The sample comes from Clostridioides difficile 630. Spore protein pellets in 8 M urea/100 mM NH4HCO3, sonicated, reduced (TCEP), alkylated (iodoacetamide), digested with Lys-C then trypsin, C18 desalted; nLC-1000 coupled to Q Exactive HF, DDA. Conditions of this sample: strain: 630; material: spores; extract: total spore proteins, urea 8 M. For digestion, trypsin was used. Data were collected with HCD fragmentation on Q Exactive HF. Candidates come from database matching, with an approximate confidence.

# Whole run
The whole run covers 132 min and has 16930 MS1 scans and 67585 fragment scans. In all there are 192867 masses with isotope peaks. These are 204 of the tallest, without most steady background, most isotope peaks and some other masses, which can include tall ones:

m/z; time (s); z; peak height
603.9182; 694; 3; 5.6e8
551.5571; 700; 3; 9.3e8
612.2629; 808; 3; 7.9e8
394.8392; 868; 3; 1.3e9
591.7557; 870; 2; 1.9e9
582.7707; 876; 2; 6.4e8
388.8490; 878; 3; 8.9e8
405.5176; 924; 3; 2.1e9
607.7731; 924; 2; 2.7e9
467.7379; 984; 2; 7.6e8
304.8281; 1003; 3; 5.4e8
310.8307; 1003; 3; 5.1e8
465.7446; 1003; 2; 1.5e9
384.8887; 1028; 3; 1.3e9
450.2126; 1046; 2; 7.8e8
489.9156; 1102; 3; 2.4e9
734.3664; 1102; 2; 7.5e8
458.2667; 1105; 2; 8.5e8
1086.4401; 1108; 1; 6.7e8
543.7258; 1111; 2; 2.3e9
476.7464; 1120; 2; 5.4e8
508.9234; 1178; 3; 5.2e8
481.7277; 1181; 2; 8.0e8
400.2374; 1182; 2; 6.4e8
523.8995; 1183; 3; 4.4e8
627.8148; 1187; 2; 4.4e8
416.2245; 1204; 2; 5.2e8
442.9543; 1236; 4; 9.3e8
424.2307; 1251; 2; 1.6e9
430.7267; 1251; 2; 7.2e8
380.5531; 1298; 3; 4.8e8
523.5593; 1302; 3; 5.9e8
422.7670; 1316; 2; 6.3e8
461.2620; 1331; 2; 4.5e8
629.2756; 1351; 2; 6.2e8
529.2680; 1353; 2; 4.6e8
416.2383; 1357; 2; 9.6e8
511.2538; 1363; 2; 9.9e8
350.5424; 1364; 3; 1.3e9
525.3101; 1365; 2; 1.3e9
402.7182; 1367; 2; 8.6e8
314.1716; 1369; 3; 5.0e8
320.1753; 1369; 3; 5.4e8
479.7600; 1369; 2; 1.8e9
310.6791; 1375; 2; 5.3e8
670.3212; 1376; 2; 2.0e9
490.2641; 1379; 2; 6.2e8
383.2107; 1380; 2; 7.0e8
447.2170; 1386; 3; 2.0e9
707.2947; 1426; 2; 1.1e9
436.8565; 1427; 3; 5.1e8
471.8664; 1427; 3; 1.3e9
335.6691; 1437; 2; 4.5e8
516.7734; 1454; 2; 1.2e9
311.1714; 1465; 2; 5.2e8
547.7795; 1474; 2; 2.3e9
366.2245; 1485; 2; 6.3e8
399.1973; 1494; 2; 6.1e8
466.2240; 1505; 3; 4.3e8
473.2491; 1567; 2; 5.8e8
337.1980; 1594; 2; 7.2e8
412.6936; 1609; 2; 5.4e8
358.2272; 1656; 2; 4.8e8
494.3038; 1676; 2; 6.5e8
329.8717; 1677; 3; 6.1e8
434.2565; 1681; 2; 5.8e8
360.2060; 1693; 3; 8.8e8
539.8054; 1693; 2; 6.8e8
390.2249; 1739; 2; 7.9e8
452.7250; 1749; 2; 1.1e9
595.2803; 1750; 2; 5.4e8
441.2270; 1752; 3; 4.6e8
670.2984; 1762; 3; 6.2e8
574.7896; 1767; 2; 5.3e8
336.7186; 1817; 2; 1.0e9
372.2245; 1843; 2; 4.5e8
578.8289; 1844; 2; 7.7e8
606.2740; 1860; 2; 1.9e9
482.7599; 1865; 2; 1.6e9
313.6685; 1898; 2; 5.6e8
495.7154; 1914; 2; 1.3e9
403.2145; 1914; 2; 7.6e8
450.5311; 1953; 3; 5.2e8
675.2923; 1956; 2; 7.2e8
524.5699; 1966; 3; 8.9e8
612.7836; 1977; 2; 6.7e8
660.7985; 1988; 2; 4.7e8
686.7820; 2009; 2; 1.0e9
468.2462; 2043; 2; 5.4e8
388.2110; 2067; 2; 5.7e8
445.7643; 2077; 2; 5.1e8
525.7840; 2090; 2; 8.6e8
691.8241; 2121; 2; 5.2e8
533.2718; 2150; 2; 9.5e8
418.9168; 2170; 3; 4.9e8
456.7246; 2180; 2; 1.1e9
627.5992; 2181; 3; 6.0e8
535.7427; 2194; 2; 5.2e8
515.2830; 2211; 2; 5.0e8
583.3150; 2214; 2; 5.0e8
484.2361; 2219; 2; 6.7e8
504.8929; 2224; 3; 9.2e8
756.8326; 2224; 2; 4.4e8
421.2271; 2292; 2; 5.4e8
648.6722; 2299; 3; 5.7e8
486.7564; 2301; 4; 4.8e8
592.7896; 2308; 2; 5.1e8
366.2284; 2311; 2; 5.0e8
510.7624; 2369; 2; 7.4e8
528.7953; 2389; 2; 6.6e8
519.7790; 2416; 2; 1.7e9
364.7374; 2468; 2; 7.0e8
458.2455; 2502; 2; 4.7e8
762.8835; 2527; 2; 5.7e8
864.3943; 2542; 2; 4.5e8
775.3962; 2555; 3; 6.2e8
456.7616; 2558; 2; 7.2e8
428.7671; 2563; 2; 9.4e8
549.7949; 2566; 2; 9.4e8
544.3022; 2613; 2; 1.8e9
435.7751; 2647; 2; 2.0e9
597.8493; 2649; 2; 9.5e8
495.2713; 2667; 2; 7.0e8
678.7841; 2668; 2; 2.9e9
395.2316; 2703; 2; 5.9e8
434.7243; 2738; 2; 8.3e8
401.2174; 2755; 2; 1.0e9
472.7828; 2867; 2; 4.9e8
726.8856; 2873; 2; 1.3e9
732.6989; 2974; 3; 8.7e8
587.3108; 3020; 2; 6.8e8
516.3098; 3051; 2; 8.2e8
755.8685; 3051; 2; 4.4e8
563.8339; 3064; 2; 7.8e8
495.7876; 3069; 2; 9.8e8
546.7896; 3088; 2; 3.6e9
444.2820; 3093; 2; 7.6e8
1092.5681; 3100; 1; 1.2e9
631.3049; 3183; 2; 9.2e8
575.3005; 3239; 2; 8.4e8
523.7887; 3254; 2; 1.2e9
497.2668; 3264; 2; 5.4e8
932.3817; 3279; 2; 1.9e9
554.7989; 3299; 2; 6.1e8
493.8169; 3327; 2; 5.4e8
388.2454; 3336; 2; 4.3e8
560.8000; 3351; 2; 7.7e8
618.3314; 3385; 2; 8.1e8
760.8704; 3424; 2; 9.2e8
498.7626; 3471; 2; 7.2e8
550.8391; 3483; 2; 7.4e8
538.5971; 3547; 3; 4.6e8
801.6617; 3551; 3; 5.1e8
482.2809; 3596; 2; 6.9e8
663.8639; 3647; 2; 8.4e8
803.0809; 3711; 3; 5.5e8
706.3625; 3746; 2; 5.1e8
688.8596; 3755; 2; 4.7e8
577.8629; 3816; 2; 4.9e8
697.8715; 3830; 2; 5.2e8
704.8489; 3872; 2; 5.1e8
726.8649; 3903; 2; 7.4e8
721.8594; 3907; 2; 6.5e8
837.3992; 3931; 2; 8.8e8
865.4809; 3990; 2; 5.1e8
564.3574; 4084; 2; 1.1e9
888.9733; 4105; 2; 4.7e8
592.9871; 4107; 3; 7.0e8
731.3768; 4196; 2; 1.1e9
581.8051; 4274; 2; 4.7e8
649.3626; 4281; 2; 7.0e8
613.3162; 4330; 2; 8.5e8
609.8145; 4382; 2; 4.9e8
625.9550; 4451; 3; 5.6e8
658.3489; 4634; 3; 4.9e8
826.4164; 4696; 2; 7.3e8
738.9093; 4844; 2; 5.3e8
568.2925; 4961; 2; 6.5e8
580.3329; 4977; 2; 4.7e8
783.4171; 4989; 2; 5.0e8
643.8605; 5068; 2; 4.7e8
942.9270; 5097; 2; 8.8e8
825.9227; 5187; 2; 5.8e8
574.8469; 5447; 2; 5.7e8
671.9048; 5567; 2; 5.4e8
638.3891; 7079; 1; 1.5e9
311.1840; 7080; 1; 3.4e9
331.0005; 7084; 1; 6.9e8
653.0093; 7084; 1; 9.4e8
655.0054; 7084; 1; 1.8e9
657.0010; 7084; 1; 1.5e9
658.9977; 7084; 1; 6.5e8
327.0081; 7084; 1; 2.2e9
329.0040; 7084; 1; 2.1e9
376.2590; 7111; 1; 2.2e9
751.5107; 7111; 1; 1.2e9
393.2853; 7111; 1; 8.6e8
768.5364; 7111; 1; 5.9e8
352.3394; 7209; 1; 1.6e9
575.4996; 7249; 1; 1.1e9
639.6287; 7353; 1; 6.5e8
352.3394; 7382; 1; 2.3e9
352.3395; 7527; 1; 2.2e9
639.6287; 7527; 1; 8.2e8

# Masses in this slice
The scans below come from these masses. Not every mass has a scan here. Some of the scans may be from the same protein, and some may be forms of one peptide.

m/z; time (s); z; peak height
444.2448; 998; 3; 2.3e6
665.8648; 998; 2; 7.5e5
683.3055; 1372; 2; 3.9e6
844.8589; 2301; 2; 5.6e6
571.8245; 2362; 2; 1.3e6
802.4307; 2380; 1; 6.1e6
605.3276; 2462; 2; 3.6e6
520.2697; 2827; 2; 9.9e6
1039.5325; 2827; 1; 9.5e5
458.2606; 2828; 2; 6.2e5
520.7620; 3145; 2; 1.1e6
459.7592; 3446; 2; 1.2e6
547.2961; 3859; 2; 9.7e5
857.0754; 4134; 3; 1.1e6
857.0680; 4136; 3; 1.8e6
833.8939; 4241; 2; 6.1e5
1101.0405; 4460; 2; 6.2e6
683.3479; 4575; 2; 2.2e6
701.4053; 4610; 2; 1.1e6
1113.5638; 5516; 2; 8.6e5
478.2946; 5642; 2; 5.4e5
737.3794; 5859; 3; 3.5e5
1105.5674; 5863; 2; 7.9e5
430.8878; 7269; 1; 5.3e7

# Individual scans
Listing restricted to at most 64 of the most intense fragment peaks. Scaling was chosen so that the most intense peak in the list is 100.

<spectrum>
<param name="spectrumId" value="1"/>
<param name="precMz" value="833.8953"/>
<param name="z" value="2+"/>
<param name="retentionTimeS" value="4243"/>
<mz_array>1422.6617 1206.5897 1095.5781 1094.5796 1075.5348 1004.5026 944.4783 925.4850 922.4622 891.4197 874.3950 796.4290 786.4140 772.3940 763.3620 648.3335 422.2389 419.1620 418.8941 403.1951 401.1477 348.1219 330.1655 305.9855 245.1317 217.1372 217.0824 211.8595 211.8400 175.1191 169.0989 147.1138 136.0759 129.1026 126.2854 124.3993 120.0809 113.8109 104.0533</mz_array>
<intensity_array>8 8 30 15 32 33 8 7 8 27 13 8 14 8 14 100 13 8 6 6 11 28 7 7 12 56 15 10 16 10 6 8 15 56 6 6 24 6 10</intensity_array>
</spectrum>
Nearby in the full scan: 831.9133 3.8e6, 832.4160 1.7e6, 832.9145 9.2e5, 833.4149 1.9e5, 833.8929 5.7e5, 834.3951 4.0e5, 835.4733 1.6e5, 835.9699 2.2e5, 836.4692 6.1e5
Matched peaks: 147.1138 y1, 422.2389 y4, 648.3335 y6, 763.3620 y7, 891.4197 y8, 1004.5026 y9, 1075.5348 y10, 1206.5897 y11, 1422.6617 y13, 245.1317 b2, 129.1026 y1-H2O, 874.3950 y8-NH3, 217.1372 a2, 217.0824 int(SE), 330.1655 int(LSE), 348.1219 int(SEM), 419.1620 int(SEMA), 104.0533 Imm-M, 120.0809 Imm-F
Best match: MLSEMAIQDPEGFAK, probability 99%
Protein: Large ribosomal subunit protein bL20 (rplT, Q189N4)

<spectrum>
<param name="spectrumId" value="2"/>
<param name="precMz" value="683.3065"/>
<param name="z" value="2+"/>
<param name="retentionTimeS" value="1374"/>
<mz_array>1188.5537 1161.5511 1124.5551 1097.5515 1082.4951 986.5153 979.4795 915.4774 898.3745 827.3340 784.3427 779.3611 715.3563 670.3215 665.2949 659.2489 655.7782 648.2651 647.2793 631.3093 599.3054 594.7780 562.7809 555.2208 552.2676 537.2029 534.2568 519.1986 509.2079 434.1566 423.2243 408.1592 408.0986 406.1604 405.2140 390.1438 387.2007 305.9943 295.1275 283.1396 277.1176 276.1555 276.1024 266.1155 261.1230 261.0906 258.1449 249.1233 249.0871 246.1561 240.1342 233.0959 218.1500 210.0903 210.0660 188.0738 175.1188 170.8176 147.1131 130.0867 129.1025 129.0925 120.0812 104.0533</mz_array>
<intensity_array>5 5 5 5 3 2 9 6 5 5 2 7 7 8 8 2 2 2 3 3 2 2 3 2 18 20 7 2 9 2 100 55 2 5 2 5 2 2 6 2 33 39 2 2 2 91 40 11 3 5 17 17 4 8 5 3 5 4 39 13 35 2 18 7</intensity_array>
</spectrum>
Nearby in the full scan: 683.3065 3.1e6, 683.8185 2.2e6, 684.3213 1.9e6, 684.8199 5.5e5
Matched peaks: no assignments
Best match: not identified

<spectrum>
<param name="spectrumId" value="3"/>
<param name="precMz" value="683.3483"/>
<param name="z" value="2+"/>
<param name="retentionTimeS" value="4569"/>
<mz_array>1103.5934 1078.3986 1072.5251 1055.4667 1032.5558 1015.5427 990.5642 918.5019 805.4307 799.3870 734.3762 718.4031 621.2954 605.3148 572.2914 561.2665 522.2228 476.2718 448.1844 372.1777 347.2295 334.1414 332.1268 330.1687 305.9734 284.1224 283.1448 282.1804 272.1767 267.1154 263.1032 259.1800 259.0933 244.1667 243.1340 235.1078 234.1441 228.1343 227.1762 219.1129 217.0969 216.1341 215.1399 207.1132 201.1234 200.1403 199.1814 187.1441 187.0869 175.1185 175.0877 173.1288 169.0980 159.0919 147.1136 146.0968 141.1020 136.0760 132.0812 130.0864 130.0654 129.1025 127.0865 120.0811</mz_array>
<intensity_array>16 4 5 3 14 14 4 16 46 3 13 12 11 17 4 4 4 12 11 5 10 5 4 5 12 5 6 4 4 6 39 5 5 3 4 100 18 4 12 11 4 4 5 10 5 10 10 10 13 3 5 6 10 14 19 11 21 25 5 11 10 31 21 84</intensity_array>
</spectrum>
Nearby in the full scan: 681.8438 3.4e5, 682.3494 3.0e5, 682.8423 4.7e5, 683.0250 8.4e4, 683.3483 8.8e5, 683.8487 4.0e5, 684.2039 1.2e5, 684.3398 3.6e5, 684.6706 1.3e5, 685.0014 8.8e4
Matched peaks: 147.1136 y1, 234.1441 y2, 347.2295 y3, 476.2718 y4, 605.3148 y5, 718.4031 y6, 805.4307 y7, 1032.5558 y9, 1103.5934 y10, 263.1032 b2, 334.1414 b3, 448.1844 b4, 561.2665 b5, 129.1025 y1-H2O, 130.0864 y1-NH3, 216.1341 y2-H2O, 1015.5427 y9-NH3, 235.1078 a2, 173.1288 int(LS-CO), 200.1403 int(NL-CO), 201.1234 int(LS), 215.1399 int(IE-CO), 219.1129 int(FA), 228.1343 int(NL), 243.1340 int(IE), 259.0933 int(EE), 330.1687 int(SIE), 372.1777 int(IEE), 120.0811 Imm-F
Best match: DFANLSIEEISK, probability 99%
Protein: Endonuclease III (pdg, A0A6N3ENU6)

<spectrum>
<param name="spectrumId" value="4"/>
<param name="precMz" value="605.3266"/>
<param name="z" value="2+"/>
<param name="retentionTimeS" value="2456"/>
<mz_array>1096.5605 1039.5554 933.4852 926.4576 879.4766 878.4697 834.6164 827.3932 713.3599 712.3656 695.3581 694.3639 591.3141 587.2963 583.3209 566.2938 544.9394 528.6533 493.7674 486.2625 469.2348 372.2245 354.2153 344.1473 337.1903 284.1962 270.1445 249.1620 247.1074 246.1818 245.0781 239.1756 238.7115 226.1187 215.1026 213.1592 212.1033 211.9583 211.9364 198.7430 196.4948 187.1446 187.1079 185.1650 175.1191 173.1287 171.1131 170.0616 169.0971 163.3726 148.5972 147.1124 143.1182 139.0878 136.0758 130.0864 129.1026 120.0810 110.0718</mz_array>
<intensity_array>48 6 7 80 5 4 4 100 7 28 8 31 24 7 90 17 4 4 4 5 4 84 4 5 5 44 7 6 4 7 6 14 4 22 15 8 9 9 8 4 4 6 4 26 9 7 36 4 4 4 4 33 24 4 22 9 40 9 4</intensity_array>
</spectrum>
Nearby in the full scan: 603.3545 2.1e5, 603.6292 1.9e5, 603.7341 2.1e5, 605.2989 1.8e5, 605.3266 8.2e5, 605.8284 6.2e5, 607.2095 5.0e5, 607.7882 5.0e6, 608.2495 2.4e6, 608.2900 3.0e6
Matched peaks: 147.1124 y1, 372.2245 y3, 486.2625 y4, 583.3209 y5, 712.3656 y6, 827.3932 y7, 926.4576 y8, 1039.5554 y9, 1096.5605 y10, 171.1131 b2, 284.1962 b3, 129.1026 y1-H2O, 130.0864 y1-NH3, 354.2153 y3-H2O, 469.2348 y4-NH3, 566.2938 y5-NH3, 694.3639 y6-H2O, 143.1182 a2, 185.1650 int(IV-CO), 187.1079 int(VD-CO), 212.1033 int(PN), 213.1592 int(IV), 215.1026 int(VD), 226.1187 int(PQ), 245.0781 int(DE), 344.1473 int(VDE)
Best match: IGIVDEPNPQK, probability 99%
Protein: Endonuclease III (pdg, A0A6N3ENU6)

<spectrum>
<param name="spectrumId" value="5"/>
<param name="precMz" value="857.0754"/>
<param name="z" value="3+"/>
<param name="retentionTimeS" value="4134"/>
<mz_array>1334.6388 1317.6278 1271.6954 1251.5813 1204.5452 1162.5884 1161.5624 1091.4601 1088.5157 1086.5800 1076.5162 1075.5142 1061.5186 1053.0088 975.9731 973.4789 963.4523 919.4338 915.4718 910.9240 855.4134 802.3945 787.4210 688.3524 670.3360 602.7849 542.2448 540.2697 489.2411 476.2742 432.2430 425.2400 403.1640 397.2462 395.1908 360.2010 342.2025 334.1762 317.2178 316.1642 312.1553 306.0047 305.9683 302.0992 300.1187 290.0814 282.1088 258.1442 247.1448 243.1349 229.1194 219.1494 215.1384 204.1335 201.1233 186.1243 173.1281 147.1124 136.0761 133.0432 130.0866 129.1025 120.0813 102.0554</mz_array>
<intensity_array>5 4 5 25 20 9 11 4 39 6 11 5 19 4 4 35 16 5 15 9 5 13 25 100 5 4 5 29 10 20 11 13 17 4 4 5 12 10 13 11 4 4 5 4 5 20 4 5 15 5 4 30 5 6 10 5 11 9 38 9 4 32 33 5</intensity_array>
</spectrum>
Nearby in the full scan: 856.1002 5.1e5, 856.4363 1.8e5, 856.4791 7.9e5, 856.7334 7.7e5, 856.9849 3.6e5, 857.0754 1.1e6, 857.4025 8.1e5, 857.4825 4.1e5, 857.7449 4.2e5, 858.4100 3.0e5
Matched peaks: 147.1124 y1, 476.2742 y4, 688.3524 y6, 787.4210 y7, 973.4789 y9, 1088.5157 y10, 1251.5813 y11, 802.3945 b7, 915.4718 b8, 1075.5142 b9, 1204.5452 b10, 602.7849 b10^2, 1317.6278 b11, 129.1025 y1-H2O, 130.0866 y1-NH3, 258.1442 y2-H2O, 670.3360 y6-H2O, 173.1281 int(SL-CO), 201.1233 int(SL), 215.1384 int(EL-CO), 229.1194 int(EV), 243.1349 int(EL), 282.1088 int(PDS-H2O), 290.0814 int(C(cam)E), 300.1187 int(PDS), 302.0992 int(DGE), 312.1553 int(VPD), 403.1640 int(LC(cam)E), 542.2448 int(PDSLE), 102.0554 Imm-E, 133.0432 Imm-C(cam), 136.0761 Imm-Y, 1076.5162 b9 M+1
Best match: IKDTSEQLC(cam)ELYDGEVPDSLEK at M+1, probability 99%
Protein: Endonuclease III (pdg, A0A6N3ENU6)

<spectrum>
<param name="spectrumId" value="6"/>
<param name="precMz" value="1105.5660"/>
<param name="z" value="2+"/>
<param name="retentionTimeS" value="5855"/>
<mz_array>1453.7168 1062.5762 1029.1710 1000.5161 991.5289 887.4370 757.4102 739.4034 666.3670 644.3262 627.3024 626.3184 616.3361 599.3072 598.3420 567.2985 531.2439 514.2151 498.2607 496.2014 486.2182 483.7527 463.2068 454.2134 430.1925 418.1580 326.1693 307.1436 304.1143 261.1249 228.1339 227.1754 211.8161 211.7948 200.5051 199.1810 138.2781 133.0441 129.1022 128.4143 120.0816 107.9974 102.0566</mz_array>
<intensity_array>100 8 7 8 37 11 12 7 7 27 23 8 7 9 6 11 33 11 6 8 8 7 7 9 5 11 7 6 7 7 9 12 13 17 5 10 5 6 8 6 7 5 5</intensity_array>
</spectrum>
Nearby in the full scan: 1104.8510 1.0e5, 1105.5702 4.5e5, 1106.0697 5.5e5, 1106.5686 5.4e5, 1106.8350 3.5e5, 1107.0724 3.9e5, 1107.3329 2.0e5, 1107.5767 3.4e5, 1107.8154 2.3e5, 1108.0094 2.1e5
Matched peaks: 307.1436 y2, 454.2134 y3, 567.2985 y4, 666.3670 y5, 991.5289 y8, 1062.5762 y9, 1453.7168 y12, 227.1754 b2, 644.3262 b6, 757.4102 b7, 129.1022 y1-H2O, 626.3184 b6-H2O, 627.3024 b6-NH3, 739.4034 b7-H2O, 199.1810 a2, 228.1339 int(NI), 261.1249 int(PY), 304.1143 int(TSD), 326.1693 int(PEV), 418.1580 int(TSDN), 430.1925 int(SDNI), 102.0566 Imm-E, 120.0816 Imm-F, 133.0441 Imm-C(cam)
Best match: LITSDNIPYMAPEVVLFC(cam)K, probability 99%
Protein: Uncharacterized protein (CD630_25280, Q182L4)

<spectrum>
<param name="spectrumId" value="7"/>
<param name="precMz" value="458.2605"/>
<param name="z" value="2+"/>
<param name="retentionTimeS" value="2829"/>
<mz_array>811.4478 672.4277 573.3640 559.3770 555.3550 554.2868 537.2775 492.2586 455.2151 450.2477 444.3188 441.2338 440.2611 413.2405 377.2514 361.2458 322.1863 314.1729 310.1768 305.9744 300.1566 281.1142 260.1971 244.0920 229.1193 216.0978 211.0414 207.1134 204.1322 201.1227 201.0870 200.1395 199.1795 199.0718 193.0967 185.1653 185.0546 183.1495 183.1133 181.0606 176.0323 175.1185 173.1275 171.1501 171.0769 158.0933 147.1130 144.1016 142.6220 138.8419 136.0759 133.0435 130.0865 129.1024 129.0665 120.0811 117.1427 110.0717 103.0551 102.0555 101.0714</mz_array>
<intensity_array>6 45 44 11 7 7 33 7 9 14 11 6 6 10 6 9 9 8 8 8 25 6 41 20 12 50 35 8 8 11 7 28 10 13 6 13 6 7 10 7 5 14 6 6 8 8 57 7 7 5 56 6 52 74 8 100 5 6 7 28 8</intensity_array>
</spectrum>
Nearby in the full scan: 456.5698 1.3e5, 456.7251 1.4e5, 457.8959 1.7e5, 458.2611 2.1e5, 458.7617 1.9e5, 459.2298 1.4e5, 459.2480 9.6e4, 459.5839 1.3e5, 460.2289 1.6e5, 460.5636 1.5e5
Matched peaks: 147.1130 y1, 260.1971 y2, 444.3188 y4, 573.3640 y5, 672.4277 y6, 244.0920 b2, 129.1024 y1-H2O, 130.0865 y1-NH3, 555.3550 y5-H2O, 216.0978 a2, 300.1566 int(VEA), 314.1729 int(EAI), 413.2405 int(VEAI), 102.0555 Imm-E
Best match: NEVEAILK, probability 85%
Protein: ATP-dependent RNA helicase (CD630_08310, Q18A25)

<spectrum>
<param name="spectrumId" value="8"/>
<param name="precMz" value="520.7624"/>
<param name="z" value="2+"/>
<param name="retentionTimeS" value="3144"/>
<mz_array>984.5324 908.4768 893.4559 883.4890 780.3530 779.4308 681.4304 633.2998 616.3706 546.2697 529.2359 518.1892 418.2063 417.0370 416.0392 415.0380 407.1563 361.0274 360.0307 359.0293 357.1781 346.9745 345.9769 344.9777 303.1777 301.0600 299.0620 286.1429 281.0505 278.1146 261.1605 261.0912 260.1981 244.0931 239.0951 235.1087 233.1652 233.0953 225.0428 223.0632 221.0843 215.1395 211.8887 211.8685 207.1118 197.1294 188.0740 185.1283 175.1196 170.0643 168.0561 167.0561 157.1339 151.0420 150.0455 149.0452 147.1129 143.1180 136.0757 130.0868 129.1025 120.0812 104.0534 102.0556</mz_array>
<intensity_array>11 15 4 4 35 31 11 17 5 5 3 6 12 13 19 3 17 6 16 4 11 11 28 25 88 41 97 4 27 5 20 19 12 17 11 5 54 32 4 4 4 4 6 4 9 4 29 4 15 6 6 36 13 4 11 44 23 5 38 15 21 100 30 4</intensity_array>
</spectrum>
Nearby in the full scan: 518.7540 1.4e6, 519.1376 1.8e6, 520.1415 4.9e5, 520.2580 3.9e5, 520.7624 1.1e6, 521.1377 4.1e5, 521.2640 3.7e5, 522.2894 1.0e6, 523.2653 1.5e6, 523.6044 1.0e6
Matched peaks: 175.1196 y1, 303.1777 y2, 418.2063 y3, 546.2697 y4, 633.2998 y5, 780.3530 y6, 893.4559 y7, 261.1605 b2, 529.2359 y4-NH3, 233.1652 a2, 120.0812 Imm-F
Best match: FLFSQN(deam)QR, probability 98%
Protein: Uncharacterized protein (CD630_25280, Q182L4)

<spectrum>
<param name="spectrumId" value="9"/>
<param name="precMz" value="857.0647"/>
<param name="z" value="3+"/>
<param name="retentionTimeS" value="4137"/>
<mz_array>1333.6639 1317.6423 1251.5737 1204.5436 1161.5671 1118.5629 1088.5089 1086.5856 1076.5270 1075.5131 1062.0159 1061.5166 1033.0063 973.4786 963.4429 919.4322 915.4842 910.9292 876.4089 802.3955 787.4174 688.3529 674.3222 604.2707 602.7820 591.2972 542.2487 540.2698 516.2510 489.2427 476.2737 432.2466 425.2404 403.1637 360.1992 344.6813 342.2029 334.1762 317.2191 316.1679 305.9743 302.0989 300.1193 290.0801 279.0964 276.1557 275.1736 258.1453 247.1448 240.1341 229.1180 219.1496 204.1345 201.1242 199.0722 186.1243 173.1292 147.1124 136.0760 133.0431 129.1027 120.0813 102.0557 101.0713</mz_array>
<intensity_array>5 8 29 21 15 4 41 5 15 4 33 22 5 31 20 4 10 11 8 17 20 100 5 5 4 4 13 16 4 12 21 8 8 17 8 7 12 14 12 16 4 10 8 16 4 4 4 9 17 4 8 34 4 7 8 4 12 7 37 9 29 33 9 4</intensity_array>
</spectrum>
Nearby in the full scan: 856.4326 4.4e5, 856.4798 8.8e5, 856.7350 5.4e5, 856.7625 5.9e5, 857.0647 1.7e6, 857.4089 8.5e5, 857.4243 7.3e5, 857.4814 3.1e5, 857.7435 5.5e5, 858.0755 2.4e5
Matched peaks: 147.1124 y1, 276.1557 y2, 476.2737 y4, 591.2972 y5, 688.3529 y6, 344.6813 y6^2, 787.4174 y7, 973.4786 y9, 1088.5089 y10, 1251.5737 y11, 674.3222 b6, 802.3955 b7, 915.4842 b8, 1075.5131 b9, 1204.5436 b10, 602.7820 b10^2, 1317.6423 b11, 129.1027 y1-H2O, 258.1453 y2-H2O, 173.1292 int(SL-CO), 201.1242 int(SL), 229.1180 int(EV), 279.0964 int(YD), 290.0801 int(C(cam)E), 300.1193 int(PDS), 302.0989 int(DGE), 403.1637 int(LC(cam)E), 516.2510 int(LC(cam)EL), 542.2487 int(PDSLE), 101.0713 Imm-Q, 102.0557 Imm-E, 133.0431 Imm-C(cam), 136.0760 Imm-Y
Best match: IKDTSEQLC(cam)ELYDGEVPDSLEK at M+1, probability 90%
Protein: Endonuclease III (pdg, A0A6N3ENU6)

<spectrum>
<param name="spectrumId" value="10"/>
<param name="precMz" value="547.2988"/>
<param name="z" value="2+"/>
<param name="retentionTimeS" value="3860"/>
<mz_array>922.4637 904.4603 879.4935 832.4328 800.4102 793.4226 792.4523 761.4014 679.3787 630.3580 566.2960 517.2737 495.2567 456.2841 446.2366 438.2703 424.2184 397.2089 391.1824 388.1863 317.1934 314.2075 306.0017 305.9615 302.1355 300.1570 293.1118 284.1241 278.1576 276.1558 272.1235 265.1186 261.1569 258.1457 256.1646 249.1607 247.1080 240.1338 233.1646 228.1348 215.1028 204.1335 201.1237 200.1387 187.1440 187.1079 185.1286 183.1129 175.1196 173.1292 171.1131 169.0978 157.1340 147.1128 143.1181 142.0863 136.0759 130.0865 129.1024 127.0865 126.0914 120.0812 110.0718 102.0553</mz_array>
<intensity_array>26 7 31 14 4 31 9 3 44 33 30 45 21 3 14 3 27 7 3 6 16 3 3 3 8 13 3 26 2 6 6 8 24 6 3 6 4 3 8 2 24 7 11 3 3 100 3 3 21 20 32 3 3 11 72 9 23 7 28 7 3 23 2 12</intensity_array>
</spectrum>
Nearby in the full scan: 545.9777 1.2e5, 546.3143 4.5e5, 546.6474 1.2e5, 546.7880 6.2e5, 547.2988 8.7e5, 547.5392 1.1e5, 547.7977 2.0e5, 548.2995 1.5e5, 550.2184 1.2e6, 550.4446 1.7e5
Matched peaks: 147.1128 y1, 204.1335 y2, 261.1569 y3, 424.2184 y4, 495.2567 y5, 566.2960 y6, 679.3787 y7, 792.4523 y8, 879.4935 y9, 215.1028 b2, 302.1355 b3, 129.1024 y1-H2O, 130.0865 y1-NH3, 284.1241 b3-H2O, 397.2089 b4-H2O, 187.1079 a2, 157.1340 int(LA-CO), 173.1292 int(SI-CO), 183.1129 int(SI-H2O), 185.1286 int(LA), 201.1237 int(SI), 256.1646 int(LAA), 314.2075 int(SIL), 136.0759 Imm-Y
Best match: DVSILAAYGGK, probability 99%
Protein: ATP-dependent RNA helicase (CD630_08310, Q18A25)

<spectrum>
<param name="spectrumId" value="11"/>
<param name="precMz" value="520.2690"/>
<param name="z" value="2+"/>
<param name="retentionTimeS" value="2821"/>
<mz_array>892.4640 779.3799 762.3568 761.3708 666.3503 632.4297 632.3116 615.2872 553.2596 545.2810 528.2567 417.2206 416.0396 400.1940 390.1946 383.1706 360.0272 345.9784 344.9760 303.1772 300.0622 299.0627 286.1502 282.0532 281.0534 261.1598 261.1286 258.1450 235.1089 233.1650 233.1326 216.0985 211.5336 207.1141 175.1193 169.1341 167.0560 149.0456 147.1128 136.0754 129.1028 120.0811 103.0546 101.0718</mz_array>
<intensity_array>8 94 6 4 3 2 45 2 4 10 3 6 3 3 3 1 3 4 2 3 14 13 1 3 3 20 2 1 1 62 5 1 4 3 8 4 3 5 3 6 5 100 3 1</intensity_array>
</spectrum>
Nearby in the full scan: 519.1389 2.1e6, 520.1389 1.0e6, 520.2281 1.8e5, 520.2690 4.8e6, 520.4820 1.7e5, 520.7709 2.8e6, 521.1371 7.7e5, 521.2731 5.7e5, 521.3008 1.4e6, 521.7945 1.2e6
Against scan 8, this peptide measures about 0.99 Da lighter. Recurring here: that scan's b2, y1 and y2. Moved by the same mass: scan 8's y3 to 417.2206, y4 to 545.2810, y5 to 632.3116, y6 to 779.3799, y7 to 892.4640.
Matched peaks: 175.1193 y1, 303.1772 y2, 417.2206 y3, 545.2810 y4, 632.3116 y5, 779.3799 y6, 390.1946 y6^2, 892.4640 y7, 261.1598 b2, 286.1502 y2-NH3, 400.1940 y3-NH3, 528.2567 y4-NH3, 615.2872 y5-NH3, 761.3708 y6-H2O, 762.3568 y6-NH3, 233.1650 a2, 207.1141 int(FS-CO), 216.0985 int(SQ), 235.1089 int(FS), 101.0718 Imm-Q, 120.0811 Imm-F
Best match: FLFSQNQR, probability 99%
Protein: Uncharacterized protein (CD630_25280, Q182L4)

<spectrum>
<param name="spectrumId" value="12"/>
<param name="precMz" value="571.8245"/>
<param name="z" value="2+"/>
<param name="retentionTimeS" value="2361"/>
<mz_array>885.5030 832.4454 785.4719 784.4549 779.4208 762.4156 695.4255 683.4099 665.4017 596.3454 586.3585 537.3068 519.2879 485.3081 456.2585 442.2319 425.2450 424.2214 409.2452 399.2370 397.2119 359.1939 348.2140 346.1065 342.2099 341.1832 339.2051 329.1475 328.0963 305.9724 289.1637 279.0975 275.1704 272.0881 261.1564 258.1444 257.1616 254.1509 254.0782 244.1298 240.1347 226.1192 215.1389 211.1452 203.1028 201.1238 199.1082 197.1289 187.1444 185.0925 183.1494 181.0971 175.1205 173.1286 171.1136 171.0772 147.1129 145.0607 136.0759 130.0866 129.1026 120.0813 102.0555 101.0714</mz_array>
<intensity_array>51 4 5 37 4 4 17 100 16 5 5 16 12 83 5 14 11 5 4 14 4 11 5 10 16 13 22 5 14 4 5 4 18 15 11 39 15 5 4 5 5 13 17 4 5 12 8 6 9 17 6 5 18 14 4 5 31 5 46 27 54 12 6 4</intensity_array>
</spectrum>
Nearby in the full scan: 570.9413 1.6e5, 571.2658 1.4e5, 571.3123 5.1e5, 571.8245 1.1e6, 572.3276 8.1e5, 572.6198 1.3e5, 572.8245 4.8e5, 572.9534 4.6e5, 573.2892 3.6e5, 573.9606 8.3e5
Matched peaks: 147.1129 y1, 275.1704 y2, 485.3081 y4, 586.3585 y5, 683.4099 y6, 342.2099 y6^2, 784.4549 y7, 885.5030 y8, 145.0607 b2, 258.1444 b3, 359.1939 b4, 129.1026 y1-H2O, 130.0866 y1-NH3, 257.1616 y2-H2O, 665.4017 y6-H2O, 240.1347 b3-H2O, 341.1832 b4-H2O, 442.2319 b5-H2O, 171.1136 int(GI), 181.0971 int(TP-H2O), 183.1494 int(PI-CO), 185.0925 int(TT-H2O), 187.1444 int(IT-CO), 197.1289 int(IT-H2O), 199.1082 int(TP), 203.1028 int(TT), 211.1452 int(PI), 215.1389 int(IT), 339.2051 int(PIQ), 409.2452 int(PTPI), 537.3068 int(PTPIQ), 101.0714 Imm-Q
Best match: SGITTPTPIQK, probability 99%
Protein: ATP-dependent RNA helicase (CD630_08310, Q18A25)

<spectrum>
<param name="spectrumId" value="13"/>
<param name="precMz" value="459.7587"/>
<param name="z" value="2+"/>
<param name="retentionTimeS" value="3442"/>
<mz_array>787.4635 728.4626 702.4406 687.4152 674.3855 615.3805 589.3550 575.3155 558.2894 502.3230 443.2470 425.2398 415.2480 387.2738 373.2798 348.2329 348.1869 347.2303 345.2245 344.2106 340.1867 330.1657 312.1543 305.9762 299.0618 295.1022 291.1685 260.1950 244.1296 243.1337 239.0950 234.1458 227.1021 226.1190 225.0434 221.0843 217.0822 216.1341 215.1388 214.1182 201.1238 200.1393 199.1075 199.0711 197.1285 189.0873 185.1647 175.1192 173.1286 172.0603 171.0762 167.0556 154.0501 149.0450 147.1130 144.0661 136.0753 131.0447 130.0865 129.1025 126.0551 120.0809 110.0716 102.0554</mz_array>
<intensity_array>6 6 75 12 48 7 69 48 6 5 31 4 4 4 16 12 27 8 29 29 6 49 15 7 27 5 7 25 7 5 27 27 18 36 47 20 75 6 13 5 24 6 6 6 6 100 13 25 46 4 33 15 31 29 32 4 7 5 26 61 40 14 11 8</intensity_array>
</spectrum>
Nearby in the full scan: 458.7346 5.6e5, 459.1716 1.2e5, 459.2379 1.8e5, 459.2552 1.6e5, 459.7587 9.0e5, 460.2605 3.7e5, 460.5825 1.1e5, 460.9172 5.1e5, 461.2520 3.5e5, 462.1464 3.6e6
Matched peaks: 147.1130 y1, 260.1950 y2, 373.2798 y3, 502.3230 y4, 589.3550 y5, 702.4406 y6, 217.0822 b2, 330.1657 b3, 129.1025 y1-H2O, 130.0865 y1-NH3, 199.0711 b2-H2O, 312.1543 b3-H2O, 189.0873 a2, 443.2470 int(ISEL), 102.0554 Imm-E
Best match: SEISELLK, probability 90%
Protein: DUF4253 domain-containing protein (CD630_17780, Q186Y9)

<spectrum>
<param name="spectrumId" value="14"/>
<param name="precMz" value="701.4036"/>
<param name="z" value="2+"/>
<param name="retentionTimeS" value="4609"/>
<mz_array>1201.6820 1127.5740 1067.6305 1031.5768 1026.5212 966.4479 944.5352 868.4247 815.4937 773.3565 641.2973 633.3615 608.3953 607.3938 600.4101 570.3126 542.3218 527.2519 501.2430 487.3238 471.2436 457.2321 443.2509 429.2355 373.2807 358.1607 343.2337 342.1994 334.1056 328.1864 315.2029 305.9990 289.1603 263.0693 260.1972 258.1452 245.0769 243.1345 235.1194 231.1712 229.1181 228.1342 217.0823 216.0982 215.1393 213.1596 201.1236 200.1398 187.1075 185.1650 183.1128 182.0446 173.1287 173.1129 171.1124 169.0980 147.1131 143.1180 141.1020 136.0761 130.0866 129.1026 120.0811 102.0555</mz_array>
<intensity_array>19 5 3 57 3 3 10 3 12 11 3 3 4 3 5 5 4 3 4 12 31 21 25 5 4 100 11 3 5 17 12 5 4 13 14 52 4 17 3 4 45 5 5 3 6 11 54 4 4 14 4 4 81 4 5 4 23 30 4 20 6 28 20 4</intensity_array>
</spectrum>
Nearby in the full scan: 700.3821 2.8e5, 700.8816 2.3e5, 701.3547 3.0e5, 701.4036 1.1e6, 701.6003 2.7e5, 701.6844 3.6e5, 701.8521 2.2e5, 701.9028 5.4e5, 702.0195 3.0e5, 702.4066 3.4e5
Matched peaks: 147.1131 y1, 260.1972 y2, 373.2807 y3, 487.3238 y4, 600.4101 y5, 815.4937 y7, 944.5352 y8, 1031.5768 y9, 1201.6820 y11, 201.1236 b2, 258.1452 b3, 129.1026 y1-H2O, 130.0866 y1-NH3, 183.1128 b2-H2O, 173.1287 a2, 102.0555 Imm-E
Best match: SLGISENTINILK, probability 99%
Protein: ATP-dependent RNA helicase (CD630_08310, Q18A25)

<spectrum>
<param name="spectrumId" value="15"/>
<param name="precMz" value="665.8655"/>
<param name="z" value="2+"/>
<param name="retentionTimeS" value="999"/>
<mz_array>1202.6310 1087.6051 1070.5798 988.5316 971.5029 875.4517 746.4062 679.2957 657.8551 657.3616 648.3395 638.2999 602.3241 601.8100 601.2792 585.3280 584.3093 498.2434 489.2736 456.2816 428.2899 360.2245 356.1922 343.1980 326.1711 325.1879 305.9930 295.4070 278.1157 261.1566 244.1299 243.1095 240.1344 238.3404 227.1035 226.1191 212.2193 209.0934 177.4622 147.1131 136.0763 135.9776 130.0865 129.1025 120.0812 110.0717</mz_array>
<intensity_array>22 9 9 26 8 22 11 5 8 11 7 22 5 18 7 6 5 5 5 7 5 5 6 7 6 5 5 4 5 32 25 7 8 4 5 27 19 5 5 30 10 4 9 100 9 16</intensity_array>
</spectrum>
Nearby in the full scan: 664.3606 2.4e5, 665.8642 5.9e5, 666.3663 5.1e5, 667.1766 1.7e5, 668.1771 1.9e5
Matched peaks: 147.1131 y1, 261.1566 y2, 360.2245 y3, 489.2736 y4, 746.4062 y6, 875.4517 y7, 988.5316 y8, 1087.6051 y9, 1202.6310 y10, 601.8100 y10^2, 244.1299 b2, 343.1980 b3, 456.2816 b4, 585.3280 b5, 971.5029 b8, 1070.5798 b9, 129.1025 y1-H2O, 130.0865 y1-NH3, 601.2792 y5-NH3, 226.1191 b2-H2O, 227.1035 b2-NH3, 325.1879 b3-H2O, 326.1711 b3-NH3, 584.3093 b10-NH3^2, 428.2899 a4, 657.3616 p-NH3^2
Best match: KDVIEKEEVNK, probability 99%
Protein: Endonuclease III (pdg, A0A6N3ENU6)

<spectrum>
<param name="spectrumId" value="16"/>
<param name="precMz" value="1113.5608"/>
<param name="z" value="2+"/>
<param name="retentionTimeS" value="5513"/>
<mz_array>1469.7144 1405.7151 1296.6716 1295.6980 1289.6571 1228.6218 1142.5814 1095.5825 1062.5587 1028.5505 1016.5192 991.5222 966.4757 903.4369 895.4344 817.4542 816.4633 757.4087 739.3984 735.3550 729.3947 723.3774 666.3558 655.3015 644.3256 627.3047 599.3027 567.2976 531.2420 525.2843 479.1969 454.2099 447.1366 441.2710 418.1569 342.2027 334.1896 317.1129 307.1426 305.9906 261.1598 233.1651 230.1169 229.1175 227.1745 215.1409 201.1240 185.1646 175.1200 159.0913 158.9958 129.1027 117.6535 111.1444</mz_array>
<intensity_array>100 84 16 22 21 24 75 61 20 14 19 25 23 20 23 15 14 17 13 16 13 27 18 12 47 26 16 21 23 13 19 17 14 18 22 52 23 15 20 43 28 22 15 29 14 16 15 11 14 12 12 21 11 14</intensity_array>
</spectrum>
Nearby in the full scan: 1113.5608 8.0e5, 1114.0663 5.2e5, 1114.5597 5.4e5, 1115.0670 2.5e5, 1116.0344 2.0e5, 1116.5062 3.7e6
Against scan 6, the neutral mass is about 15.99 Da heavier. Shared peaks include scan 6's b6, b7, y2, y3, y4, y5, y8 and y9. Shifted by that mass: scan 6's y12 to 1469.7144.
Matched peaks: 307.1426 y2, 454.2099 y3, 567.2976 y4, 666.3558 y5, 991.5222 y8, 1062.5587 y9, 1469.7144 y12, 735.3550 y12^2, 227.1745 b2, 644.3256 b6, 757.4087 b7, 129.1027 y1-H2O, 1405.7151 y12-CH4SO, 627.3047 b6-NH3, 739.3984 b7-H2O, 418.1569 int(TSDN), 441.2710 int(EVVL), 479.1969 int(PYM(ox)A)
Best match: LITSDNIPYM(ox)APEVVLFC(cam)K, probability 99%
Protein: Uncharacterized protein (CD630_25280, Q182L4)

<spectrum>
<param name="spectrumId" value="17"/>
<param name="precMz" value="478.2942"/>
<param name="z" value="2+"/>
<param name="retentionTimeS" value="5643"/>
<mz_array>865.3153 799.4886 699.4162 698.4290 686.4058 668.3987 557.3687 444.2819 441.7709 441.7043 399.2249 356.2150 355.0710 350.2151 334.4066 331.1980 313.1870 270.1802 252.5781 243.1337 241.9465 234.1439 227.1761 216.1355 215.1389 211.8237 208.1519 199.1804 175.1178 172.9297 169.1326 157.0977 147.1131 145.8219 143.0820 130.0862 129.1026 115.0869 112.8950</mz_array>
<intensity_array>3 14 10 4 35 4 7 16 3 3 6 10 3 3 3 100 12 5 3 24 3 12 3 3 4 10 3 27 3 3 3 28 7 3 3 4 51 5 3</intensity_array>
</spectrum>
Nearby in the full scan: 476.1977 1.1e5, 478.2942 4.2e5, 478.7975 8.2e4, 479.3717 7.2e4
Matched peaks: no assignments
Best match: unidentified

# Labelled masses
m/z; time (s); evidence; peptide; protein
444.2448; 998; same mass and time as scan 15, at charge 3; KDVIEKEEVNK; pdg
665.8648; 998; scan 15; KDVIEKEEVNK; pdg
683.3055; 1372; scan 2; unassigned; -
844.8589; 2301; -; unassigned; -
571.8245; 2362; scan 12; SGITTPTPIQK; ATP-dependent RNA helicase (Q18A25)
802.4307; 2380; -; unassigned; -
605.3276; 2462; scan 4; IGIVDEPNPQK; pdg
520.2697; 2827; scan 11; FLFSQNQR; Uncharacterized protein (Q182L4)
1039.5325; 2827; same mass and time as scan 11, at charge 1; FLFSQNQR; Uncharacterized protein (Q182L4)
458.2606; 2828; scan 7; NEVEAILK; ATP-dependent RNA helicase (Q18A25)
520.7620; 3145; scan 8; FLFSQN(deam)QR; Uncharacterized protein (Q182L4)
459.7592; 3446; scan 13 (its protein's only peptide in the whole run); SEISELLK; DUF4253 domain-containing protein (Q186Y9) (rests on one peptide)
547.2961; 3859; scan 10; DVSILAAYGGK; ATP-dependent RNA helicase (Q18A25)
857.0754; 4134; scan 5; IKDTSEQLC(cam)ELYDGEVPDSLEK at M+1; pdg
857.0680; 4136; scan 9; IKDTSEQLC(cam)ELYDGEVPDSLEK at M+1; pdg
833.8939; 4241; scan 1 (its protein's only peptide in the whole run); MLSEMAIQDPEGFAK; rplT (rests on one peptide)
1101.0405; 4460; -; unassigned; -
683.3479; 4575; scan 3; DFANLSIEEISK; pdg
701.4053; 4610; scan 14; SLGISENTINILK; ATP-dependent RNA helicase (Q18A25)
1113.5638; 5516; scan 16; LITSDNIPYM(ox)APEVVLFC(cam)K; Uncharacterized protein (Q182L4)
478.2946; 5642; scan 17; unassigned; -
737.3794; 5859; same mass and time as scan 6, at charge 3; LITSDNIPYMAPEVVLFC(cam)K; Uncharacterized protein (Q182L4)
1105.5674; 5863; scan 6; LITSDNIPYMAPEVVLFC(cam)K; Uncharacterized protein (Q182L4)
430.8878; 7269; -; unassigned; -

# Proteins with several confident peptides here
- Scans 3, 4, 5, 9 and 15: 4 peptides of Endonuclease III (pdg, A0A6N3ENU6). These scans cover residues 28-38, 200-211, 226-247 and 285-295 of its 350 residues.
- Scans 6, 8, 11 and 16: 2 peptides of Uncharacterized protein (CD630_25280, Q182L4). These scans cover residues 142-149 and 159-177 of its 227 residues.
- Scans 7, 10, 12 and 14: 4 peptides of ATP-dependent RNA helicase (CD630_08310, Q18A25). These scans cover residues 5-17, 19-29, 97-107 and 162-169 of its 369 residues.